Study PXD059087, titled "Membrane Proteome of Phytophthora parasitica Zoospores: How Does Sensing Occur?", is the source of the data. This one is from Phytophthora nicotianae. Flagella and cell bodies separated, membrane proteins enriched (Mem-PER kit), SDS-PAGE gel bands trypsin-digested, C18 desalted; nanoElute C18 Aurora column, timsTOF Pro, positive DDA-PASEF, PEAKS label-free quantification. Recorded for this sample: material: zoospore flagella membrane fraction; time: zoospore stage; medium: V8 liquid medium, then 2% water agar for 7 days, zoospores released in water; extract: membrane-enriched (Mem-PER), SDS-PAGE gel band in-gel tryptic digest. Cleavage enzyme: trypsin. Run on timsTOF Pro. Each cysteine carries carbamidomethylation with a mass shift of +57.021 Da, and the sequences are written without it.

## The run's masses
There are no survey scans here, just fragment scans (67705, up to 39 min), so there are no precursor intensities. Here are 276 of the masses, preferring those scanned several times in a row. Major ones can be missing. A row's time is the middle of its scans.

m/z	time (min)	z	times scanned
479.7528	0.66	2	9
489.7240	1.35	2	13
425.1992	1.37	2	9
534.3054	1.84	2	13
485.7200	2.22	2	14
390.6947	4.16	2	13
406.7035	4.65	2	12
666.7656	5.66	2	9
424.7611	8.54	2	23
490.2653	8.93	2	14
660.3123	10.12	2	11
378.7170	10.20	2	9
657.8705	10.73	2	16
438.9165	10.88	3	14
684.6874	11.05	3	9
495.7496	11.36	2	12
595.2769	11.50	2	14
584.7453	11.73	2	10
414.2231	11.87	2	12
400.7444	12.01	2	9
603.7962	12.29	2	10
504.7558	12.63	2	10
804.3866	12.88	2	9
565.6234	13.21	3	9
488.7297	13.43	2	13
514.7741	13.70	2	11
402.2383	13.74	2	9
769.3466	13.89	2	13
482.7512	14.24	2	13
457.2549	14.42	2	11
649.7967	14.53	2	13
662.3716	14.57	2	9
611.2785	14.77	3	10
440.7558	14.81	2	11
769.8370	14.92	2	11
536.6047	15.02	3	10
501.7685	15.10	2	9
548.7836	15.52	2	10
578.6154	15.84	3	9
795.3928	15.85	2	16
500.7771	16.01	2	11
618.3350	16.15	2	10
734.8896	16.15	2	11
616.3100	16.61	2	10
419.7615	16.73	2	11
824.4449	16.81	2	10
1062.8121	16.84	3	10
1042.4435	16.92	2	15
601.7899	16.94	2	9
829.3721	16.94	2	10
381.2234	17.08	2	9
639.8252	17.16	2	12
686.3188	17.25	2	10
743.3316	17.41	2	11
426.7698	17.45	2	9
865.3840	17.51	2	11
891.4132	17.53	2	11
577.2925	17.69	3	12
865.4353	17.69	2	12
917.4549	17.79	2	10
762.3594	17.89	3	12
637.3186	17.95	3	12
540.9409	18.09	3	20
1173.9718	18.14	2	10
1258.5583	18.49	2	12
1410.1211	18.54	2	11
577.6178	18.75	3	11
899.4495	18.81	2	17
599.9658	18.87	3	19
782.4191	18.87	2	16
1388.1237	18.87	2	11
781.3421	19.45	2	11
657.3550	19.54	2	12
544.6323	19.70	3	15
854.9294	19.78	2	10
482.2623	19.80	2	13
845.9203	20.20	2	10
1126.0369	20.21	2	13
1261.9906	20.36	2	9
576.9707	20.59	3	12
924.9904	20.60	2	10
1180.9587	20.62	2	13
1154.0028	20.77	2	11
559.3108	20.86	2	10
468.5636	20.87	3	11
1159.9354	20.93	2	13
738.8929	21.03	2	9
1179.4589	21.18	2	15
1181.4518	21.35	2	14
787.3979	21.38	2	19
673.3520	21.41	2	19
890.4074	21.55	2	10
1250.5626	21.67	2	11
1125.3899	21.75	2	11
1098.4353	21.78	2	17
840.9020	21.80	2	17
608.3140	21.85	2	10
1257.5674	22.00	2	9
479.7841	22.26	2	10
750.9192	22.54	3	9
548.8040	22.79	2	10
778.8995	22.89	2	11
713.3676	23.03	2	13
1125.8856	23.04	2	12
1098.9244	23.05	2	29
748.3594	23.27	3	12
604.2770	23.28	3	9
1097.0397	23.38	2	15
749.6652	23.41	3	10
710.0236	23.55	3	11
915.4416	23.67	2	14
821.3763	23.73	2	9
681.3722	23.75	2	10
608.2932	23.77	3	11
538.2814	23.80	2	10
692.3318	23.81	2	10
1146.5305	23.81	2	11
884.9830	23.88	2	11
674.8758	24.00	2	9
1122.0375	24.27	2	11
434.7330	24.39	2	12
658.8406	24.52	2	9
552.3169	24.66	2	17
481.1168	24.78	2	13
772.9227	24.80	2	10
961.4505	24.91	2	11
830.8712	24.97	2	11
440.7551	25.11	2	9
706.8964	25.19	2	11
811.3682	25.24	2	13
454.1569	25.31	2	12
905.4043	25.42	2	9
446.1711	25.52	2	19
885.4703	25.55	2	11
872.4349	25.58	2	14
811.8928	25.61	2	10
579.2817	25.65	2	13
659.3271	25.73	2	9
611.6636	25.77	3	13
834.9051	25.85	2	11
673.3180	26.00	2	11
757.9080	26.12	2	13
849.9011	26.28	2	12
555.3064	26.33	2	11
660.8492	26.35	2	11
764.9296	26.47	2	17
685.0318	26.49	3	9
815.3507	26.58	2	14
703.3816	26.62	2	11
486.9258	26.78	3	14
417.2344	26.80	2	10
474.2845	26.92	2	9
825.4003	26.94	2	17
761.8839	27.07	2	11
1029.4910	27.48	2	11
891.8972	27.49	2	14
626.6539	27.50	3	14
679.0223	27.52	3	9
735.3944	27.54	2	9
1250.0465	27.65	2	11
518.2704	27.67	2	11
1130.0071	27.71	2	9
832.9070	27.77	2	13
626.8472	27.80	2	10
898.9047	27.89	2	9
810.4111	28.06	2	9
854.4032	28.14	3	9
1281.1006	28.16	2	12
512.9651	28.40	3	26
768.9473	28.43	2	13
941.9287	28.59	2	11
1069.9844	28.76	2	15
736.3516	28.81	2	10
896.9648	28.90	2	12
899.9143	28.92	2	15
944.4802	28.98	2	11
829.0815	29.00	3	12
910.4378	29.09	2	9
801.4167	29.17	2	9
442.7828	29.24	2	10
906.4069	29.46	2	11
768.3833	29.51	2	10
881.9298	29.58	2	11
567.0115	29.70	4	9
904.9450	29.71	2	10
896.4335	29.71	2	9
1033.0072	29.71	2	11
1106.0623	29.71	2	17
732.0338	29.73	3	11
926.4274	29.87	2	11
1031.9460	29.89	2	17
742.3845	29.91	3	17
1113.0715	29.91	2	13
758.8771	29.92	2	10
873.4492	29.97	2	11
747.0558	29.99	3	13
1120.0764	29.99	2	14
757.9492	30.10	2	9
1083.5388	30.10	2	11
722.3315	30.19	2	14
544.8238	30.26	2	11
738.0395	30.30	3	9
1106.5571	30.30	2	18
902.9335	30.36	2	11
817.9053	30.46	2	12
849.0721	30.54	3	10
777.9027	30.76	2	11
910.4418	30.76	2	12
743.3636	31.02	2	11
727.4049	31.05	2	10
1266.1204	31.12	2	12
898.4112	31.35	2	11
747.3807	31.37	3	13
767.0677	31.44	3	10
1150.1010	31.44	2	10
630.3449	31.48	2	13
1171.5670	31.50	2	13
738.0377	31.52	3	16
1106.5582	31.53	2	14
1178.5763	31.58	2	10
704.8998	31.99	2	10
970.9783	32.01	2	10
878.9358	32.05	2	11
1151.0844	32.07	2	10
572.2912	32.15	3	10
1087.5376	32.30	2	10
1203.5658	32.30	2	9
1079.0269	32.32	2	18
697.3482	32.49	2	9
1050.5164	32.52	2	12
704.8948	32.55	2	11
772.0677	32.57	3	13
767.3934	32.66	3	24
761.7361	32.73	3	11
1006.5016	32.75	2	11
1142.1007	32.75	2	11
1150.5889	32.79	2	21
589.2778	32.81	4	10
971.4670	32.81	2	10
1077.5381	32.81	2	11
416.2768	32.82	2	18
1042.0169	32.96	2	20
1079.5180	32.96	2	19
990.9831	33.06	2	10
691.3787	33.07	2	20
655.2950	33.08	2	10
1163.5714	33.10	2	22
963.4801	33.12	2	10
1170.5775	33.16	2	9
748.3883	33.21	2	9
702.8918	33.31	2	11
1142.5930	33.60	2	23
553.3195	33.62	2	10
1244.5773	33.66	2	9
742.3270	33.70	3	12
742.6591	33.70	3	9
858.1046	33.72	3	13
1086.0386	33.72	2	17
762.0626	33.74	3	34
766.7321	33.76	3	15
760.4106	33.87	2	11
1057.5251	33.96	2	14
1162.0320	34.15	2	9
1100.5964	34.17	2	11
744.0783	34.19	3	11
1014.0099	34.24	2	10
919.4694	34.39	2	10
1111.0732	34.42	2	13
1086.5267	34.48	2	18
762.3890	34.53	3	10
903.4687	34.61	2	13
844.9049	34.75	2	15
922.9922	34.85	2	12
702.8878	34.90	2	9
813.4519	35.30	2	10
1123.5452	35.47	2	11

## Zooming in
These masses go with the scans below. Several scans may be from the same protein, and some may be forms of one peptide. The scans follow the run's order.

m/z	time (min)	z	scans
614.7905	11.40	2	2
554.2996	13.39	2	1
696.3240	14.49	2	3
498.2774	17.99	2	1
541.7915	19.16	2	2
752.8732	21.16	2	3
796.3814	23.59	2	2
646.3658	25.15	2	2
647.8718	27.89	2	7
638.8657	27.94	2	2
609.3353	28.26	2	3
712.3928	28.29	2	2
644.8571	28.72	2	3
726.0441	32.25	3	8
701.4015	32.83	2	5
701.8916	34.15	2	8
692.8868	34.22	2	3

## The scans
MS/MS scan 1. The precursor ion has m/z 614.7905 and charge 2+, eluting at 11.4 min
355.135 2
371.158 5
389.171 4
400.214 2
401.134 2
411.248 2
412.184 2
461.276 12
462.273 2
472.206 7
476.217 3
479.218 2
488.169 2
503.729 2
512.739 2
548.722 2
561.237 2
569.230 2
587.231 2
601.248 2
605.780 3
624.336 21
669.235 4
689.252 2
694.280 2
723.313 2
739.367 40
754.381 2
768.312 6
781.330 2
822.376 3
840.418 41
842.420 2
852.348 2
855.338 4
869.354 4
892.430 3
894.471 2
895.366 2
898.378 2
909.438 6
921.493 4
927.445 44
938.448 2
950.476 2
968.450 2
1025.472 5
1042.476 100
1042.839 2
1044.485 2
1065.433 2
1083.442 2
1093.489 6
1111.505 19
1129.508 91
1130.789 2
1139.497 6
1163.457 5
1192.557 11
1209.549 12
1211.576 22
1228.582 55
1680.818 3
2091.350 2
Explained peaks: [(461.276, "y4"), (624.336, "y5 +Y"), (739.367, "y6 +D"), (840.418, "y7 +T"), (927.445, "y8 +S"), (1042.476, "y9 +D"), (1129.508, "y10 +S"), (389.171, "b4"), (768.312, "b7 +TDY"), (855.338, "b8 +S"), (909.438, "y8-H2O"), (512.739, "y9-H2O 2+"), (1111.505, "y10-H2O"), (371.158, "b4-H2O"), (472.206, "b5-H2O"), (587.231, "b6-H2O"), (1065.433, "b10-NH3"), (605.780, "precursor-H2O 2+"), (1228.582, "precursor"), (479.218, "int. DYSL")]
Best candidate: VSDSTDYSLNK (confidence 0.99)
From: Uncharacterized protein (AM587_10008044, A0A0W8BV22)

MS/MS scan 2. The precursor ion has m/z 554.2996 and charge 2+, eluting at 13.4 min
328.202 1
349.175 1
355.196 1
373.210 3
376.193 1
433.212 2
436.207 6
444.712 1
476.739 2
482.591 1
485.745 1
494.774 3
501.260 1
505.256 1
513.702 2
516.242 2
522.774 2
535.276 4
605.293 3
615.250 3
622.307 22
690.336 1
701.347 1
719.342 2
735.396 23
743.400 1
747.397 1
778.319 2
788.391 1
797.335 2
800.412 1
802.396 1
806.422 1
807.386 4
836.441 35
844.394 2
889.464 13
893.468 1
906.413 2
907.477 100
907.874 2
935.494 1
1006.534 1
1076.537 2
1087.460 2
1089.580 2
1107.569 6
Explained peaks: [(349.175, "y3 +SDK"), (436.207, "y4 +S"), (535.276, "y5 +V"), (622.307, "y6 +S"), (735.396, "y7 +L"), (836.441, "y8 +T"), (907.477, "y9 +A"), (373.210, "b4"), (889.464, "y9-H2O"), (494.774, "y10-H2O 2+"), (355.196, "b4-H2O")]
Best candidate: TVATLSVSSDK (confidence 0.99)
From: Uncharacterized protein (AM587_10008044, A0A0W8BV22)

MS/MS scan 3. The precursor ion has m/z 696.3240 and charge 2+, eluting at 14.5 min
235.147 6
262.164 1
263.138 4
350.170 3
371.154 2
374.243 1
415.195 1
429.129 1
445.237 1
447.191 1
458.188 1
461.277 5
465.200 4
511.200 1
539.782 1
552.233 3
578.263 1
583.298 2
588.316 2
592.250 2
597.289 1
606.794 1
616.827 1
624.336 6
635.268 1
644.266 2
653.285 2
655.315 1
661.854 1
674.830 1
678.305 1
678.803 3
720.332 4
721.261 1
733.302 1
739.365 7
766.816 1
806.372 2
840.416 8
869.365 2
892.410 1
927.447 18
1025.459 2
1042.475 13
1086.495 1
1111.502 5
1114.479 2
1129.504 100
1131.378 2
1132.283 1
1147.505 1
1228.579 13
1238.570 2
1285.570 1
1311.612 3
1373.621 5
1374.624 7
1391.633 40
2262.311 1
Against scan 1, this peptide measures about 163.07 Da heavier. Shared peaks include that scan's y4, y5, y6, y7, y8, y9 and y10. Shifted by that mass: scan 1's b4 to 552.233 (b5 here).
Explained peaks: [(374.243, "y3 +LNK"), (461.277, "y4 +S"), (624.336, "y5 +Y"), (739.365, "y6 +D"), (840.416, "y7 +T"), (927.447, "y8 +S"), (1042.475, "y9 +D"), (1129.504, "y10 +S"), (1228.579, "y11 +V"), (263.138, "b2 +YV"), (350.170, "b3 +S"), (465.200, "b4 +D"), (552.233, "b5 +S"), (653.285, "b6 +T"), (1025.459, "y9-NH3"), (1111.502, "y10-H2O"), (447.191, "b4-H2O"), (635.268, "b6-H2O"), (235.147, "a2"), (1391.633, "precursor")]
Best candidate: YVSDSTDYSLNK (confidence 0.99)
From: Uncharacterized protein (AM587_10008044, A0A0W8BV22)

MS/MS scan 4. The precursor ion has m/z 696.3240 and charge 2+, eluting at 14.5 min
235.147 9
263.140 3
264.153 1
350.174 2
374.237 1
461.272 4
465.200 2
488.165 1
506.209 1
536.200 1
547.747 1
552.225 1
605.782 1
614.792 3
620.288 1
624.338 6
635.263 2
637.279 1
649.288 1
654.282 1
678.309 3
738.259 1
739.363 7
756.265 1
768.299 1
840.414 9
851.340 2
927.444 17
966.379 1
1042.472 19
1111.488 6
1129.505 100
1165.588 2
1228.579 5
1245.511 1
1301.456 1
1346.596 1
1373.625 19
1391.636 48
Same precursor as scan 3 and at about the same time. Recurring here: scan 3's y4, y5, y6, y7, y8, y9, y10 and y11.
Explained peaks: [(374.237, "y3 +LNK"), (461.272, "y4 +S"), (624.338, "y5 +Y"), (739.363, "y6 +D"), (840.414, "y7 +T"), (927.444, "y8 +S"), (1042.472, "y9 +D"), (1129.505, "y10 +S"), (1228.579, "y11 +V"), (614.792, "y11 2+"), (263.140, "b2 +YV"), (350.174, "b3 +S"), (465.200, "b4 +D"), (552.225, "b5 +S"), (768.299, "b7 +TD"), (1111.488, "y10-H2O"), (605.782, "y11-H2O 2+"), (635.263, "b6-H2O"), (235.147, "a2"), (1391.636, "precursor")]
Best candidate: YVSDSTDYSLNK (confidence 0.99)
From: Uncharacterized protein (AM587_10008044, A0A0W8BV22)

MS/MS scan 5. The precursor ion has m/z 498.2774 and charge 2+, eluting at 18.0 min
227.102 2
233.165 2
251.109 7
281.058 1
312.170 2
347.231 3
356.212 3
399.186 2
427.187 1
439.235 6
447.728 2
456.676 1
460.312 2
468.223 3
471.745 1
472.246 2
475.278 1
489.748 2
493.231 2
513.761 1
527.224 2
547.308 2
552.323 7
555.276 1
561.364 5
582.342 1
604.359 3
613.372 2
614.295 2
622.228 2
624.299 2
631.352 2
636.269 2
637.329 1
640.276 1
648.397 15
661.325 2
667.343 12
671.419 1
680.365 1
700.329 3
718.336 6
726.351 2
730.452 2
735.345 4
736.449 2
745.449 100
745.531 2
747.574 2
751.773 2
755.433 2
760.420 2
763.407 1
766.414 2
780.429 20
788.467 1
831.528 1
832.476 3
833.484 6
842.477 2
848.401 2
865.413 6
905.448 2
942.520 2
Explained peaks: [(347.231, "y3 +SLK"), (460.312, "y4 +L"), (561.364, "y5 +T"), (648.397, "y6 +S"), (745.449, "y7 +P"), (832.476, "y8 +S")]
Best candidate: YSPSTLSLK (confidence 0.99)
From: Uncharacterized protein (AM587_10008044, A0A0W8BV22)

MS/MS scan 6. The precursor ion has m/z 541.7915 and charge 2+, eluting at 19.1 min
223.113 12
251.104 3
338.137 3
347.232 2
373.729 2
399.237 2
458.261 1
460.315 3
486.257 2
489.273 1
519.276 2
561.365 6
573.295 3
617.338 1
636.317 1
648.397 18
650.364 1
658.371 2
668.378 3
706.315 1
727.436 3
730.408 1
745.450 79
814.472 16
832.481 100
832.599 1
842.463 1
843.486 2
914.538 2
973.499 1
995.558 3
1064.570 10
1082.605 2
Relative to scan 5, the neutral mass is about 87.03 Da heavier. Shared peaks include that scan's y3, y4, y5, y6, y7 and y8.
Explained peaks: [(347.232, "y3 +SLK"), (460.315, "y4 +L"), (561.365, "y5 +T"), (648.397, "y6 +S"), (745.450, "y7 +P"), (832.481, "y8 +S"), (251.104, "b2 +SY"), (338.137, "b3 +S"), (727.436, "y7-H2O"), (814.472, "y8-H2O"), (489.273, "y9-H2O 2+"), (486.257, "int. PSTLS")]
Best candidate: SYSPSTLSLK (confidence 0.99)
From: Uncharacterized protein (AM587_10008044, A0A0W8BV22)

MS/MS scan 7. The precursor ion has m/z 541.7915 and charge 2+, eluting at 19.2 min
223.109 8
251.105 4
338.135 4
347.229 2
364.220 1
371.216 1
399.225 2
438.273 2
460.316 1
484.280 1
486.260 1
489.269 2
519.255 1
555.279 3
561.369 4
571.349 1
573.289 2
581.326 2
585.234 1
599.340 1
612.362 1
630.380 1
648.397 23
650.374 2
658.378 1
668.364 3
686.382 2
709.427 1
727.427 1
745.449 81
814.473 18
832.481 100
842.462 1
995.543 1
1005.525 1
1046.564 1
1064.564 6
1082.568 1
Same precursor as scan 6 and at about the same time. Shared peaks include that scan's b2, b3, y3, y4, y5, y6, y7 and y8.
Explained peaks: [(347.229, "y3 +SLK"), (460.316, "y4 +L"), (561.369, "y5 +T"), (648.397, "y6 +S"), (745.449, "y7 +P"), (832.481, "y8 +S"), (995.543, "y9 +Y"), (251.105, "b2 +SY"), (338.135, "b3 +S"), (630.380, "y6-H2O"), (727.427, "y7-H2O"), (364.220, "y7-H2O 2+"), (814.473, "y8-H2O"), (489.269, "y9-H2O 2+"), (223.109, "a2"), (399.225, "int. PSTL"), (486.260, "int. PSTLS"), (599.340, "int. PSTLSL")]
Best candidate: SYSPSTLSLK (confidence 0.99)
From: Uncharacterized protein (AM587_10008044, A0A0W8BV22)

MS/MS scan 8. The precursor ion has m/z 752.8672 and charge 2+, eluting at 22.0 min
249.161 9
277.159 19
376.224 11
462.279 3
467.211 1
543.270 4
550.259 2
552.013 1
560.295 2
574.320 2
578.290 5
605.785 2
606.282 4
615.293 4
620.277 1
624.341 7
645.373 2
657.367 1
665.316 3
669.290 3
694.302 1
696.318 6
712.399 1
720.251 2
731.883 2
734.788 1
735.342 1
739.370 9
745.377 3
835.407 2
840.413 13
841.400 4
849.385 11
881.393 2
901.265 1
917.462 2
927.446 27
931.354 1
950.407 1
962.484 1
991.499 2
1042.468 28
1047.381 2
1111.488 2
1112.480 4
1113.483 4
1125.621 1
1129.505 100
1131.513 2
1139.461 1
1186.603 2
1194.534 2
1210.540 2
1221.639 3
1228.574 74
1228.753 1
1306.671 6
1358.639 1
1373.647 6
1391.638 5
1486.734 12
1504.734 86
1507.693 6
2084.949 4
Relative to scan 3, this peptide measures about 113.09 Da heavier. Recurring here: that scan's y5, y6, y7, y8, y9, y10 and y11. Moved by the same mass: that scan's b2 to 376.224 (b3 here), b4 to 578.290 (b5 here), b5 to 665.316 (b6 here).
Explained peaks: [(624.341, "y5"), (739.370, "y6 +D"), (840.413, "y7 +T"), (927.446, "y8 +S"), (1042.468, "y9 +D"), (1129.505, "y10 +S"), (1228.574, "y11 +V"), (1391.638, "y12 +Y"), (696.318, "y12 2+"), (277.159, "b2 +LY"), (376.224, "b3 +V"), (578.290, "b5 +SD"), (665.316, "b6 +S"), (881.393, "b8 +TD"), (1111.488, "y10-H2O"), (1112.480, "y10-NH3"), (605.785, "y11-H2O 2+"), (606.282, "y11-NH3 2+"), (1113.483, "b10-H2O"), (249.161, "a2")]
Best candidate: LYVSDSTDYSLNK (confidence 0.99)
From: Uncharacterized protein (AM587_10008044, A0A0W8BV22)

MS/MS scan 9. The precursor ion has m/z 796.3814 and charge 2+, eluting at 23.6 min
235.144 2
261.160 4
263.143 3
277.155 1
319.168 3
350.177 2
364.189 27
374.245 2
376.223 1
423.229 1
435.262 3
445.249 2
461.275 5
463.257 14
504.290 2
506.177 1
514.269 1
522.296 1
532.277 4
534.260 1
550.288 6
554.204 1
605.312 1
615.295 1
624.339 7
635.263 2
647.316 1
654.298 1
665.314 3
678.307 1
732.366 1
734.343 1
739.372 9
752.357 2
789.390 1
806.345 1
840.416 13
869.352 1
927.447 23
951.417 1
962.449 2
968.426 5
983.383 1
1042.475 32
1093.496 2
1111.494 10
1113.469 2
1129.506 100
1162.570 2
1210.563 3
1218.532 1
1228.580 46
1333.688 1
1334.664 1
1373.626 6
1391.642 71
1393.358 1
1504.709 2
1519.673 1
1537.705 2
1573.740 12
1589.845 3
Against scan 8, the neutral mass is about 87.03 Da heavier. Shared peaks include that scan's y5, y6, y7, y8, y9, y10, y11 and y12. Shifted by that mass: that scan's b2 to 364.189 (b3 here), b3 to 463.257 (b4 here), b5 to 665.314 (b6 here), b6 to 752.357 (b7 here), b8 to 968.426 (b9 here).
Explained peaks: [(261.160, "y2 +NK"), (374.245, "y3 +L"), (461.275, "y4 +S"), (624.339, "y5 +Y"), (739.372, "y6 +D"), (840.416, "y7 +T"), (927.447, "y8 +S"), (1042.475, "y9 +D"), (1129.506, "y10 +S"), (1228.580, "y11 +V"), (1391.642, "y12 +Y"), (1504.709, "y13 +L"), (364.189, "b3 +SLY"), (463.257, "b4 +V"), (550.288, "b5 +S"), (665.314, "b6 +D"), (752.357, "b7 +S"), (968.426, "b9 +TD"), (1218.532, "b11 +YS"), (1111.494, "y10-H2O"), (1210.563, "y11-H2O"), (1373.626, "y12-H2O"), (445.249, "b4-H2O"), (532.277, "b5-H2O"), (647.316, "b6-H2O"), (734.343, "b7-H2O"), (1113.469, "b10-H2O"), (435.262, "a4"), (522.296, "a5"), (235.144, "int. YV-CO"), (263.143, "int. YV"), (277.155, "int. LY"), (376.223, "int. LYV")]
Best candidate: SLYVSDSTDYSLNK (confidence 0.99)
From: Uncharacterized protein (AM587_10008044, A0A0W8BV22)

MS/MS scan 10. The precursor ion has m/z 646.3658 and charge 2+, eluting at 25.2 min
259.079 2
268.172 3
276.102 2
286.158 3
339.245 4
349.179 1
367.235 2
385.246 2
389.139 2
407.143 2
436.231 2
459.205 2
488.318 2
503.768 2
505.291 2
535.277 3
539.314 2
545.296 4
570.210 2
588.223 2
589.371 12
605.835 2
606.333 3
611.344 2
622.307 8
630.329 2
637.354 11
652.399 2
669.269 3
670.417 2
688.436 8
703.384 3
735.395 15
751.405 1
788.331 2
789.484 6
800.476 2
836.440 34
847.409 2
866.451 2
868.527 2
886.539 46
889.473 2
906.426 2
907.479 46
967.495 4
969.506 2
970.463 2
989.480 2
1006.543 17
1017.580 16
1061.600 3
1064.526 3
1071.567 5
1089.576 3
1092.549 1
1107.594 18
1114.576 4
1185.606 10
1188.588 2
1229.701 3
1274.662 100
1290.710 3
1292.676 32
Against scan 2, this peptide measures about 184.13 Da heavier. The peaks in common include scan 2's y5, y6, y7, y8 and y9.
Explained peaks: [(535.277, "y5"), (622.307, "y6 +S"), (735.395, "y7 +L"), (836.440, "y8 +T"), (907.479, "y9 +A"), (1006.543, "y10 +V"), (1107.594, "y11 +T"), (385.246, "b4"), (670.417, "b7 +ATL"), (889.473, "y9-H2O"), (1089.576, "y11-H2O"), (545.296, "y11-H2O 2+"), (367.235, "b4-H2O"), (637.354, "precursor-H2O 2+")]
Best candidate: ALTVATLSVSSDK (confidence 0.99)
From: Uncharacterized protein (AM587_10008044, A0A0W8BV22)

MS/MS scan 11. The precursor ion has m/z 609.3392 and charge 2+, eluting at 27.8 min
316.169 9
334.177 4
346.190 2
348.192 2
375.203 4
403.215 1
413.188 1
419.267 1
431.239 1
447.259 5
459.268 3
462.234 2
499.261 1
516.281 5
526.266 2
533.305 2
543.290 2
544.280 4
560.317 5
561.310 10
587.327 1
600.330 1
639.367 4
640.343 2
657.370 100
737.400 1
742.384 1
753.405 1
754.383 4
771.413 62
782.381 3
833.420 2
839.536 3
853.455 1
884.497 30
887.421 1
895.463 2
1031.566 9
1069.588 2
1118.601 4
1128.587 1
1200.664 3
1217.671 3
Explained peaks: [(459.268, "y4"), (560.317, "y5 +T"), (657.370, "y6 +P"), (771.413, "y7 +N"), (884.497, "y8 +L"), (1031.566, "y9 +F"), (1118.601, "y10 +S"), (334.177, "b3 +VSF"), (447.259, "b4 +L"), (561.310, "b5 +N"), (753.405, "y7-H2O"), (754.383, "y7-NH3"), (316.169, "b3-H2O"), (543.290, "b5-H2O"), (544.280, "b5-NH3"), (640.343, "b6-H2O"), (742.384, "b7-NH3"), (419.267, "a4"), (600.330, "precursor-H2O 2+"), (1217.671, "precursor"), (348.192, "int. SFL"), (375.203, "int. FLN"), (462.234, "int. SFLN")]
Best candidate: VSFLNPTLNGR (confidence 0.99)
From: Uncharacterized protein (AM587_10008044, A0A0W8BV22)

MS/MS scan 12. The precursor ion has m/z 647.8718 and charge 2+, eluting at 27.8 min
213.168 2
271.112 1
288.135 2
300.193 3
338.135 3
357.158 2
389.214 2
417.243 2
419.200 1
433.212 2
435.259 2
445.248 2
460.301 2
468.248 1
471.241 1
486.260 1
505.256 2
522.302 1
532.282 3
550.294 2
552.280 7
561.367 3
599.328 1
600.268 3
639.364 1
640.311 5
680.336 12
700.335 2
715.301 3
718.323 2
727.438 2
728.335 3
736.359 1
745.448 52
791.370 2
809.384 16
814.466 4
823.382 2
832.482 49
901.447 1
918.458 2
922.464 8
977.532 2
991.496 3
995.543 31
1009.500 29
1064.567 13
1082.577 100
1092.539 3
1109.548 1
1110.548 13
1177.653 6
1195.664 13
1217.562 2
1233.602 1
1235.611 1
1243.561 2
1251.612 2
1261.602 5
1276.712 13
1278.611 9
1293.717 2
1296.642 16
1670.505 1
Relative to scan 6, the neutral mass is about 212.16 Da heavier. The peaks in common include that scan's y5, y7 and y8. Moved by the same mass: scan 6's b3 to 550.294 (b5 here).
Explained peaks: [(561.367, "y5"), (745.448, "y7 +PS"), (832.482, "y8 +S"), (995.543, "y9 +Y"), (1082.577, "y10 +S"), (1195.664, "y11 +L"), (300.193, "b3 +VLS"), (550.294, "b5 +YS"), (727.438, "y7-H2O"), (814.466, "y8-H2O"), (977.532, "y9-H2O"), (1064.567, "y10-H2O"), (1177.653, "y11-H2O"), (445.248, "b4-H2O"), (532.282, "b5-H2O"), (338.135, "int. SYS"), (486.260, "int. PSTLS")]
Best candidate: VLSYSPSTLSLK (confidence 0.99)
From: Uncharacterized protein (AM587_10008044, A0A0W8BV22)
Probably co-isolated: WTSLEQYVDR, 2+, precursor 648.82. Ions: b2 288.135, y3 389.214, y4 552.280, y5 680.336, y6 809.384, y7 922.464, y8 1009.500, y9 1110.548

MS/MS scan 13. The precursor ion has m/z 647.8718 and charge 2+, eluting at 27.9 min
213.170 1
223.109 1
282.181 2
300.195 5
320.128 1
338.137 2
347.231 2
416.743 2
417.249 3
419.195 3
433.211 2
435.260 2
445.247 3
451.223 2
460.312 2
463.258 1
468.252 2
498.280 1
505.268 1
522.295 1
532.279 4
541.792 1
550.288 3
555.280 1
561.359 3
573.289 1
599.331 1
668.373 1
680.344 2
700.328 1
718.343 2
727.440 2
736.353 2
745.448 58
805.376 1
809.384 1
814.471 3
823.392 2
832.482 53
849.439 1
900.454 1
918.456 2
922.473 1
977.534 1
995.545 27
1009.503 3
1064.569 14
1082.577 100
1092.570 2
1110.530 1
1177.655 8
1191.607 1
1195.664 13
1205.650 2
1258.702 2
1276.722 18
The same precursor as scan 12 and at about the same time. Recurring here: scan 12's b3, b5, y5, y7, y8, y9, y10 and y11.
Explained peaks: [(347.231, "y3 +SLK"), (460.312, "y4 +L"), (561.359, "y5 +T"), (745.448, "y7 +PS"), (832.482, "y8 +S"), (416.743, "y8 2+"), (995.545, "y9 +Y"), (498.280, "y9 2+"), (1082.577, "y10 +S"), (541.792, "y10 2+"), (1195.664, "y11 +L"), (300.195, "b3 +VLS"), (463.258, "b4 +Y"), (550.288, "b5 +S"), (727.440, "y7-H2O"), (814.471, "y8-H2O"), (977.534, "y9-H2O"), (1064.569, "y10-H2O"), (1177.655, "y11-H2O"), (282.181, "b3-H2O"), (445.247, "b4-H2O"), (532.279, "b5-H2O"), (435.260, "a4"), (522.295, "a5"), (320.128, "int. SYS-H2O"), (338.137, "int. SYS"), (451.223, "int. LSYS")]
Best candidate: VLSYSPSTLSLK (confidence 0.99)
From: Uncharacterized protein (AM587_10008044, A0A0W8BV22)
Probably co-isolated: WTSLEQYVDR, 2+, precursor 648.82. Ions: y5 680.344, y6 809.384, y7 922.473, y8 1009.503

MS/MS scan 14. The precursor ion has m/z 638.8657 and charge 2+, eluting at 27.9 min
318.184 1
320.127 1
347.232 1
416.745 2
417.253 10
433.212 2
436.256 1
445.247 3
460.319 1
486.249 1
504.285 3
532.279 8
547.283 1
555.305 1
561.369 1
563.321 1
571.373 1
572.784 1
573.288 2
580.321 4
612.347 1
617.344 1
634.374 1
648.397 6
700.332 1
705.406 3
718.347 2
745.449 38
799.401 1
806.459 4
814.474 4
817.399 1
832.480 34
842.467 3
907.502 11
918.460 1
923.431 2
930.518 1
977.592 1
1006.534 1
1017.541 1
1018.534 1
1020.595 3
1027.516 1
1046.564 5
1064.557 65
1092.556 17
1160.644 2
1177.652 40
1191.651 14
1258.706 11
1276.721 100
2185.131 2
Relative to scan 12, this peptide measures about 18.01 Da lighter. The peaks in common include that scan's y5, y7 and y8. Moved by the same mass: scan 12's b5 to 532.279, y10 to 1064.557, y11 to 1177.652.
Explained peaks: [(347.232, "y3 +SLK"), (460.319, "y4 +L"), (561.369, "y5 +T"), (648.397, "y6 +S"), (745.449, "y7 +P"), (832.480, "y8 +S"), (416.745, "y8 2+"), (1064.557, "y10 +S[-18.0106]Y"), (1177.652, "y11 +L"), (445.247, "b4"), (532.279, "b5 +S"), (1017.541, "b10"), (814.474, "y8-H2O"), (1046.564, "y10-H2O"), (1160.644, "y11-NH3"), (580.321, "y11-H2O 2+"), (799.401, "b8-H2O"), (417.253, "a4"), (504.285, "a5"), (1276.721, "precursor"), (320.127, "int. S[-18.0106]YS"), (433.212, "int. LS[-18.0106]YS")]
Best candidate: VLS[-18.0106]YSPSTLSLK (confidence 0.90)
From: Uncharacterized protein (AM587_10008044, A0A0W8BV22)

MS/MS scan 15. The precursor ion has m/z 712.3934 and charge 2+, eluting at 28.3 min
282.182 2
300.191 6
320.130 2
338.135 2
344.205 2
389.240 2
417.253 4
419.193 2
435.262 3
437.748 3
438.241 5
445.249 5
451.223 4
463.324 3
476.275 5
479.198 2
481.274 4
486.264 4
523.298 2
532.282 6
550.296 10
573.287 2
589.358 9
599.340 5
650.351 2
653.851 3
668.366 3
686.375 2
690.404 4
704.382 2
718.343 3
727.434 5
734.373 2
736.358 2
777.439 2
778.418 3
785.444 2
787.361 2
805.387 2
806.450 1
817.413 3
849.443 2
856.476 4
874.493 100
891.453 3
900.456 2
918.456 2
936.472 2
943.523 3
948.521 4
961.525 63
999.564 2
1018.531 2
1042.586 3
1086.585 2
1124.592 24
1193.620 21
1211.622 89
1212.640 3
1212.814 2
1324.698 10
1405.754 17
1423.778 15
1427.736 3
Relative to scan 12, this peptide measures about 129.04 Da heavier. Recurring here: scan 12's b3 and b5. Moved by the same mass: that scan's y5 to 690.404 (y6 here), y7 to 874.493 (y8 here), y8 to 961.525 (y9 here), y9 to 1124.592 (y10 here), y10 to 1211.622 (y11 here).
Explained peaks: [(389.240, "y3 +LKE"), (476.275, "y4 +S"), (589.358, "y5 +L"), (690.404, "y6 +T"), (777.439, "y7 +S"), (874.493, "y8 +P"), (437.748, "y8 2+"), (961.525, "y9 +S"), (1124.592, "y10 +Y"), (1211.622, "y11 +S"), (1324.698, "y12 +L"), (300.191, "b3 +VLS"), (550.296, "b5 +YS"), (734.373, "b7 +PS"), (948.521, "b9 +TL"), (856.476, "y8-H2O"), (943.523, "y9-H2O"), (1193.620, "y11-H2O"), (653.851, "y12-H2O 2+"), (282.182, "b3-H2O"), (445.249, "b4-H2O"), (532.282, "b5-H2O"), (817.413, "b8-H2O"), (1423.778, "precursor"), (338.135, "int. SYS"), (451.223, "int. LSYS"), (599.340, "int. PSTLSL")]
Best candidate: VLSYSPSTLSLKE (confidence 0.99)
From: Uncharacterized protein (AM587_10008044, A0A0W8BV22)

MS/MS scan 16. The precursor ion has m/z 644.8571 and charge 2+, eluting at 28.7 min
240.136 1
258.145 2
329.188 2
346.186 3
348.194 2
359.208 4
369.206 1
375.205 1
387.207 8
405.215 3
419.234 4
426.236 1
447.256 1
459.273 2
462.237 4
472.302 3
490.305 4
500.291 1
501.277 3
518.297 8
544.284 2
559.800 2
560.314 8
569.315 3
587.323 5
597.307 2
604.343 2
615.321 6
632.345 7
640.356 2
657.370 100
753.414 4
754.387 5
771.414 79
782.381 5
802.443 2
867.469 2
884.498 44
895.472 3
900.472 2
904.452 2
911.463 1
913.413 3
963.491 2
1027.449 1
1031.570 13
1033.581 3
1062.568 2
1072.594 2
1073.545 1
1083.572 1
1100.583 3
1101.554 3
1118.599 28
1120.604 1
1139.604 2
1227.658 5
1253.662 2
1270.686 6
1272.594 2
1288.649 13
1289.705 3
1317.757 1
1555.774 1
Against scan 11, the neutral mass is about 71.04 Da heavier. The peaks in common include scan 11's y4, y5, y6, y7, y8, y9 and y10. Moved by the same mass: that scan's b3 to 405.215 (b4 here), b4 to 518.297 (b5 here), b5 to 632.345 (b6 here).
Explained peaks: [(346.186, "y3 +NGR"), (459.273, "y4 +L"), (560.314, "y5 +T"), (657.370, "y6 +P"), (329.188, "y6 2+"), (771.414, "y7 +N"), (884.498, "y8 +L"), (1031.570, "y9 +F"), (1118.599, "y10 +S"), (559.800, "y10 2+"), (258.145, "b3 +AVS"), (405.215, "b4 +F"), (518.297, "b5 +L"), (632.345, "b6 +N"), (753.414, "y7-H2O"), (754.387, "y7-NH3"), (867.469, "y8-NH3"), (1100.583, "y10-H2O"), (1101.554, "y10-NH3"), (240.136, "b3-H2O"), (387.207, "b4-H2O"), (500.291, "b5-H2O"), (615.321, "b6-NH3"), (490.305, "a5"), (604.343, "a6"), (348.194, "int. SFL"), (375.205, "int. FLN"), (426.236, "int. LNPT"), (462.237, "int. SFLN")]
Best candidate: AVSFLNPTLNGR (confidence 0.99)
From: Uncharacterized protein (AM587_10008044, A0A0W8BV22)

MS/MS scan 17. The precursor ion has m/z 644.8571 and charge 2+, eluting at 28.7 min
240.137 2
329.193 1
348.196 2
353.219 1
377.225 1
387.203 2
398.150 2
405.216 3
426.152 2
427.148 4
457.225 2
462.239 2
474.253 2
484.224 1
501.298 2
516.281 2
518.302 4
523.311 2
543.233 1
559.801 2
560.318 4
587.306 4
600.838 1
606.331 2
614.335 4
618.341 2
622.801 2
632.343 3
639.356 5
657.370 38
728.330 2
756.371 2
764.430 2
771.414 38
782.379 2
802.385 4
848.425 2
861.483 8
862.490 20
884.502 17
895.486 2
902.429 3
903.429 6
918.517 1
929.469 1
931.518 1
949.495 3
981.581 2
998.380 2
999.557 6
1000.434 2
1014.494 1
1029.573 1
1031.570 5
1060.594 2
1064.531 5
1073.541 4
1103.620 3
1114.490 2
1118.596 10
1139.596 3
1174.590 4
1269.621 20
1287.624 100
Same precursor as scan 16 and at about the same time. Shared peaks include that scan's y5, y6, y6 2+, y7, y8, y9, y10 and y10 2+.
Explained peaks: [(560.318, "y5"), (657.370, "y6 +P"), (329.193, "y6 2+"), (771.414, "y7 +N"), (884.502, "y8 +L"), (1031.570, "y9 +F"), (516.281, "y9 2+"), (1118.596, "y10 +S"), (559.801, "y10 2+"), (405.216, "b4"), (518.302, "b5 +L"), (632.343, "b6 +N"), (639.356, "y6-H2O"), (240.137, "b3-H2O"), (387.203, "b4-H2O"), (614.335, "b6-H2O"), (348.196, "int. SFL"), (462.239, "int. SFLN")]
Best candidate: AVSFLNPTLNGR (confidence 0.99)
From: Uncharacterized protein (AM587_10008044, A0A0W8BV22)

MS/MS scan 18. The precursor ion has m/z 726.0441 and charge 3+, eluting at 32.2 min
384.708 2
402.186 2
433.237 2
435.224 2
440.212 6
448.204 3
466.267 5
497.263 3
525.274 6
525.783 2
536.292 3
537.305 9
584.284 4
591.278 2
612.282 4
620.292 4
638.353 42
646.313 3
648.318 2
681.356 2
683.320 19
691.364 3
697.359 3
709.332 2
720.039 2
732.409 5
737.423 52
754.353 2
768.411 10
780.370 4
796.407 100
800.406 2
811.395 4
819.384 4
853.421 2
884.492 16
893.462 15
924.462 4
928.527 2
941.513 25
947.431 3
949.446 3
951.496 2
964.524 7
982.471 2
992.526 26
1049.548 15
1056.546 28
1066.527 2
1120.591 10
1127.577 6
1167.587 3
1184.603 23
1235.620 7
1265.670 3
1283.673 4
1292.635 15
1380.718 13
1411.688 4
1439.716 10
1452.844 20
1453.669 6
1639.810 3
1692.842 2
Explained peaks: [(466.267, "y4"), (537.305, "y5 +A"), (638.353, "y6 +T"), (737.423, "y7 +V"), (884.492, "y8 +F"), (941.513, "y9 +G"), (1056.546, "y10 +D"), (1127.577, "y11 +A"), (1184.603, "y12 +G"), (1283.673, "y13 +V"), (1380.718, "y14 +P"), (536.292, "b5"), (683.320, "b6 +M[+15.9949]"), (796.407, "b7 +L"), (893.462, "b8 +P"), (992.526, "b9 +V"), (1049.548, "b10 +G"), (525.274, "b10 2+"), (1120.591, "b11 +A"), (1235.620, "b12 +D"), (1292.635, "b13 +G"), (1439.716, "b14 +F"), (1639.810, "b16 +VT"), (1167.587, "y12-NH3"), (584.284, "y12-NH3 2+"), (1265.670, "y13-H2O"), (732.409, "b7-CH4SO"), (928.527, "b9-CH4SO"), (1692.842, "b17-H2O"), (768.411, "a7"), (720.039, "precursor-H2O 3+"), (435.224, "int. VTAY")]
Best candidate: AIVHDM[+15.9949]LPVGADGFVTAYVGK (confidence 0.99)
From: Uncharacterized protein (AM587_10008044, A0A0W8BV22)

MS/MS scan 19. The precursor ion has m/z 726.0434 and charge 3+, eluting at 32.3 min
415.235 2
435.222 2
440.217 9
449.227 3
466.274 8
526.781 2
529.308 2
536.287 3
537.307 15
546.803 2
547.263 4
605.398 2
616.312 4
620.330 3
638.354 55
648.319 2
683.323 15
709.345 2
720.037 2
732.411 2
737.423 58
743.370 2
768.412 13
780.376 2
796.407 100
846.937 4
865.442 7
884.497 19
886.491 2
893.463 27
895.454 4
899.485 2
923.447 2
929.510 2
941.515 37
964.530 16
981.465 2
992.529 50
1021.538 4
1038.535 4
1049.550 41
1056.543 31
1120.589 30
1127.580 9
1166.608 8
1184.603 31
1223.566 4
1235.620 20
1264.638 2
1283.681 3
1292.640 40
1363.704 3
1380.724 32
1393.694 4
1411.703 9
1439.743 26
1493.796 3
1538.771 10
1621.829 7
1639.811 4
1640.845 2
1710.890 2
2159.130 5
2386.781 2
Same precursor as scan 18 and at about the same time. Recurring here: that scan's y7, y8, y9, y10, y11, y12, y13 and y14.
Explained peaks: [(466.274, "y4"), (537.307, "y5 +A"), (638.354, "y6 +T"), (737.423, "y7 +V"), (884.497, "y8 +F"), (941.515, "y9 +G"), (1056.543, "y10 +D"), (1127.580, "y11 +A"), (1184.603, "y12 +G"), (1283.681, "y13 +V"), (1380.724, "y14 +P"), (1493.796, "y15 +L"), (1640.845, "y16 +M[+15.9949]"), (536.287, "b5"), (683.323, "b6 +M[+15.9949]"), (796.407, "b7 +L"), (893.463, "b8 +P"), (992.529, "b9 +V"), (1049.550, "b10 +G"), (1120.589, "b11 +A"), (1235.620, "b12 +D"), (1292.640, "b13 +G"), (1538.771, "b15 +FV"), (1639.811, "b16 +T"), (1038.535, "y10-H2O"), (1363.704, "y14-NH3"), (732.411, "b7-CH4SO"), (846.937, "b17-H2O 2+"), (768.412, "a7"), (964.530, "a9"), (1264.638, "a13"), (720.037, "precursor-H2O 3+"), (440.217, "int. PVGAD")]
Best candidate: AIVHDM[+15.9949]LPVGADGFVTAYVGK (confidence 0.99)
From: Uncharacterized protein (AM587_10008044, A0A0W8BV22)

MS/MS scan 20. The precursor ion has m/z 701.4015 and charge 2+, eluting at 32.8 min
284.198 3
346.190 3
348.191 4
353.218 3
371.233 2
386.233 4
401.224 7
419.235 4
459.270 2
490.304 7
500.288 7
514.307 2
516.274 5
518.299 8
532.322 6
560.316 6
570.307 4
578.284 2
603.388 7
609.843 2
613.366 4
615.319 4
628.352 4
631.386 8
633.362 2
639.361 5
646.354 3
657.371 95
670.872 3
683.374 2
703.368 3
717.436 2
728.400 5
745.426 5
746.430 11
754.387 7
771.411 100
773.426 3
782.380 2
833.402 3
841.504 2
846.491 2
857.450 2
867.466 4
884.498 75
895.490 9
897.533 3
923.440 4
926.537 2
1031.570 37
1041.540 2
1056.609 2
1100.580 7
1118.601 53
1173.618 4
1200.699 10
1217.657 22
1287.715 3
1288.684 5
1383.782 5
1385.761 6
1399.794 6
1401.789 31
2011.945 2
Compared with scan 16, this peptide measures about 113.09 Da heavier. The peaks in common include that scan's y3, y4, y5, y6, y7, y8, y9 and y10. Shifted by that mass: that scan's b3 to 371.233 (b4 here), b4 to 518.299 (b5 here), b5 to 631.386 (b6 here), b6 to 745.426 (b7 here).
Explained peaks: [(346.190, "y3 +NGR"), (459.270, "y4 +L"), (560.316, "y5 +T"), (657.371, "y6 +P"), (771.411, "y7 +N"), (884.498, "y8 +L"), (1031.570, "y9 +F"), (1118.601, "y10 +S"), (1217.657, "y11 +V"), (284.198, "b3 +LAV"), (371.233, "b4 +S"), (518.299, "b5 +F"), (631.386, "b6 +L"), (745.426, "b7 +N"), (1056.609, "b10 +PTL"), (639.361, "y6-H2O"), (754.387, "y7-NH3"), (867.466, "y8-NH3"), (1100.580, "y10-H2O"), (353.218, "b4-H2O"), (500.288, "b5-H2O"), (613.366, "b6-H2O"), (728.400, "b7-NH3"), (490.304, "a5"), (603.388, "a6"), (717.436, "a7"), (1401.789, "precursor"), (348.191, "int. SFL")]
Best candidate: LAVSFLNPTLNGR (confidence 0.99)
From: Uncharacterized protein (AM587_10008044, A0A0W8BV22)

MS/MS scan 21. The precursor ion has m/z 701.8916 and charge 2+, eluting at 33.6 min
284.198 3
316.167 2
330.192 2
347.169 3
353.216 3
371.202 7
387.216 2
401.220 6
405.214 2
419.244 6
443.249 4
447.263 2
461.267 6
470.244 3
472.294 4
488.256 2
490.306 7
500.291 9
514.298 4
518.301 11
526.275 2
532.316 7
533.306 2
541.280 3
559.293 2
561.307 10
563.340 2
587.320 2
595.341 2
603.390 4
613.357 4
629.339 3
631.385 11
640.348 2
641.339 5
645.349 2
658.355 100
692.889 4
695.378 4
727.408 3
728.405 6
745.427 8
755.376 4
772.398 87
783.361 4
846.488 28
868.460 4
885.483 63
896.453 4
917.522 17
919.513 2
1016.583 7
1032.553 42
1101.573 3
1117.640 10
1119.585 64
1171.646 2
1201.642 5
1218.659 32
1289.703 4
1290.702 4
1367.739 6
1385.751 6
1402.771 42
Against scan 20, this peptide measures about 0.98 Da heavier. Recurring here: that scan's b3, b5, b6 and b7. Moved by the same mass: scan 20's y3 to 347.169, y5 to 561.307, y6 to 658.355, y7 to 772.398, y8 to 885.483.
Explained peaks: [(347.169, "y3 +N[+0.9840]GR"), (561.307, "y5 +TL"), (658.355, "y6 +P"), (772.398, "y7 +N"), (885.483, "y8 +L"), (443.249, "y8 2+"), (1032.553, "y9 +F"), (1119.585, "y10 +S"), (1218.659, "y11 +V"), (1289.703, "y12 +A"), (645.349, "y12 2+"), (284.198, "b3 +LAV"), (518.301, "b5 +SF"), (631.385, "b6 +L"), (745.427, "b7 +N"), (1171.646, "b11"), (640.348, "y6-H2O"), (755.376, "y7-NH3"), (868.460, "y8-NH3"), (1101.573, "y10-H2O"), (353.216, "b4-H2O"), (500.291, "b5-H2O"), (728.405, "b7-NH3"), (490.306, "a5"), (603.390, "a6"), (692.889, "precursor-H2O 2+"), (1402.771, "precursor"), (405.214, "int. AVSF"), (447.263, "int. VSFL"), (1290.702, "y12 iso1")]
Best candidate: LAVSFLNPTLN[+0.9840]GR (confidence 0.98)
From: Uncharacterized protein (AM587_10008044, A0A0W8BV22)

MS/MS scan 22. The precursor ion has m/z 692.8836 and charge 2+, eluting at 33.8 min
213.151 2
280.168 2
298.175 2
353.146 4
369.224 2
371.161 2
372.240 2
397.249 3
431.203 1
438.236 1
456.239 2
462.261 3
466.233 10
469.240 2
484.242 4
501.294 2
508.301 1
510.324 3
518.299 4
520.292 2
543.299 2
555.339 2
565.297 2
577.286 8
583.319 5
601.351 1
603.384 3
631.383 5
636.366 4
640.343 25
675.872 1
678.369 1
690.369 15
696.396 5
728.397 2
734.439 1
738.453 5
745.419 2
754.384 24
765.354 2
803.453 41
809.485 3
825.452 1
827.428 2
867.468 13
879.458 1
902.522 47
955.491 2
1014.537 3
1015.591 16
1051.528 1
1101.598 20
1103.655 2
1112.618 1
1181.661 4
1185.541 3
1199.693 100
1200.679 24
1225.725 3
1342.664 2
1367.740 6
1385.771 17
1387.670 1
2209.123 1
Explained peaks: [(640.343, "y6"), (754.384, "y7 +N"), (867.468, "y8 +L"), (1014.537, "y9 +F"), (518.299, "b5"), (631.383, "b6 +L"), (745.419, "b7 +N"), (728.397, "b7-NH3"), (825.452, "b8-NH3"), (603.384, "a6")]
Best candidate: LAVSFLNPTLN[-17.0265]GR (confidence 0.35)
From: Uncharacterized protein (AM587_10008044, A0A0W8BV22), if the peptide is right

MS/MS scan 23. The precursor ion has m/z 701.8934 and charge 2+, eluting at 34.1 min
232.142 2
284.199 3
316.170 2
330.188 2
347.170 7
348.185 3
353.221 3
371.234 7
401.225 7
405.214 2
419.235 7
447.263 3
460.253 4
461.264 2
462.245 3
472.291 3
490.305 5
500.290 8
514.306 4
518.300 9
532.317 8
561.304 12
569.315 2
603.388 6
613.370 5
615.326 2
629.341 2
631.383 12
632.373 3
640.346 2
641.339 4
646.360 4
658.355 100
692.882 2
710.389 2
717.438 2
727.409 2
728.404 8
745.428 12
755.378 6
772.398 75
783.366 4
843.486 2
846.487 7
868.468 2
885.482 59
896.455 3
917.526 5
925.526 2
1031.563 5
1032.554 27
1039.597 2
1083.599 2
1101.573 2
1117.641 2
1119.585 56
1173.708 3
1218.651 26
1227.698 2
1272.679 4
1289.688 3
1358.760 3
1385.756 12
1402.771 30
Same precursor as scan 21 and at about the same time. Shared peaks include that scan's y5, y6, y7, y8, y9, y10, y11 and y12.
Explained peaks: [(232.142, "y2 +GR"), (347.170, "y3 +N[+0.9840]"), (460.253, "y4 +L"), (561.304, "y5 +T"), (658.355, "y6 +P"), (772.398, "y7 +N"), (885.482, "y8 +L"), (1032.554, "y9 +F"), (1119.585, "y10 +S"), (1218.651, "y11 +V"), (1289.688, "y12 +A"), (284.199, "b3 +LAV"), (371.234, "b4 +S"), (518.300, "b5 +F"), (631.383, "b6 +L"), (745.428, "b7 +N"), (640.346, "y6-H2O"), (755.378, "y7-NH3"), (1101.573, "y10-H2O"), (1272.679, "y12-NH3"), (353.221, "b4-H2O"), (500.290, "b5-H2O"), (613.370, "b6-H2O"), (727.409, "b7-H2O"), (728.404, "b7-NH3"), (925.526, "b9-H2O"), (1039.597, "b10-NH3"), (490.305, "a5"), (603.388, "a6"), (717.438, "a7"), (692.882, "precursor-H2O 2+"), (1402.771, "precursor"), (405.214, "int. AVSF"), (447.263, "int. VSFL")]
Best candidate: LAVSFLNPTLN[+0.9840]GR (confidence 0.98)
From: Uncharacterized protein (AM587_10008044, A0A0W8BV22)

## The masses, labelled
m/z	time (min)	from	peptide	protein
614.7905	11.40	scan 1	VSDSTDYSLNK	Uncharacterized protein (A0A0W8BV22)
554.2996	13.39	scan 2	TVATLSVSSDK	Uncharacterized protein (A0A0W8BV22)
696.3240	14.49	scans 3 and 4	YVSDSTDYSLNK	Uncharacterized protein (A0A0W8BV22)
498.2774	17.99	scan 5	YSPSTLSLK	Uncharacterized protein (A0A0W8BV22)
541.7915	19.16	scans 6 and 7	SYSPSTLSLK	Uncharacterized protein (A0A0W8BV22)
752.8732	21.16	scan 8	LYVSDSTDYSLNK	Uncharacterized protein (A0A0W8BV22)
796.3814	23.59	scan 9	SLYVSDSTDYSLNK	Uncharacterized protein (A0A0W8BV22)
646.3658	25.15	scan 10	ALTVATLSVSSDK	Uncharacterized protein (A0A0W8BV22)
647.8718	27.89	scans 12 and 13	VLSYSPSTLSLK	Uncharacterized protein (A0A0W8BV22)
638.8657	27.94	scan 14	VLS[-18.0106]YSPSTLSLK	Uncharacterized protein (A0A0W8BV22)
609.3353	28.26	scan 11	VSFLNPTLNGR	Uncharacterized protein (A0A0W8BV22)
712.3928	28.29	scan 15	VLSYSPSTLSLKE	Uncharacterized protein (A0A0W8BV22)
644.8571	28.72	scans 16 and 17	AVSFLNPTLNGR	Uncharacterized protein (A0A0W8BV22)
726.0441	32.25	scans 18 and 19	AIVHDM[+15.9949]LPVGADGFVTAYVGK	Uncharacterized protein (A0A0W8BV22)
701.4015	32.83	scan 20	LAVSFLNPTLNGR	Uncharacterized protein (A0A0W8BV22)
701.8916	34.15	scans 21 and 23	LAVSFLNPTLN[+0.9840]GR	Uncharacterized protein (A0A0W8BV22)
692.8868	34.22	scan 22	LAVSFLNPTLN[-17.0265]GR (only a guess)	Uncharacterized protein (A0A0W8BV22), if the peptide is right

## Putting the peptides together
- Scans 1, 2, 3, 4, 5, 6, 7, 8, 9, 10, 11, 12, 13, 14, 15, 16, 17, 18, 19, 20, 21 and 23: 14 peptides of Uncharacterized protein (AM587_10008044, A0A0W8BV22). These scans cover residues 377-389, 425-437, 442-454 and 467-501 of its 604 residues. Scan 22 may belong here too.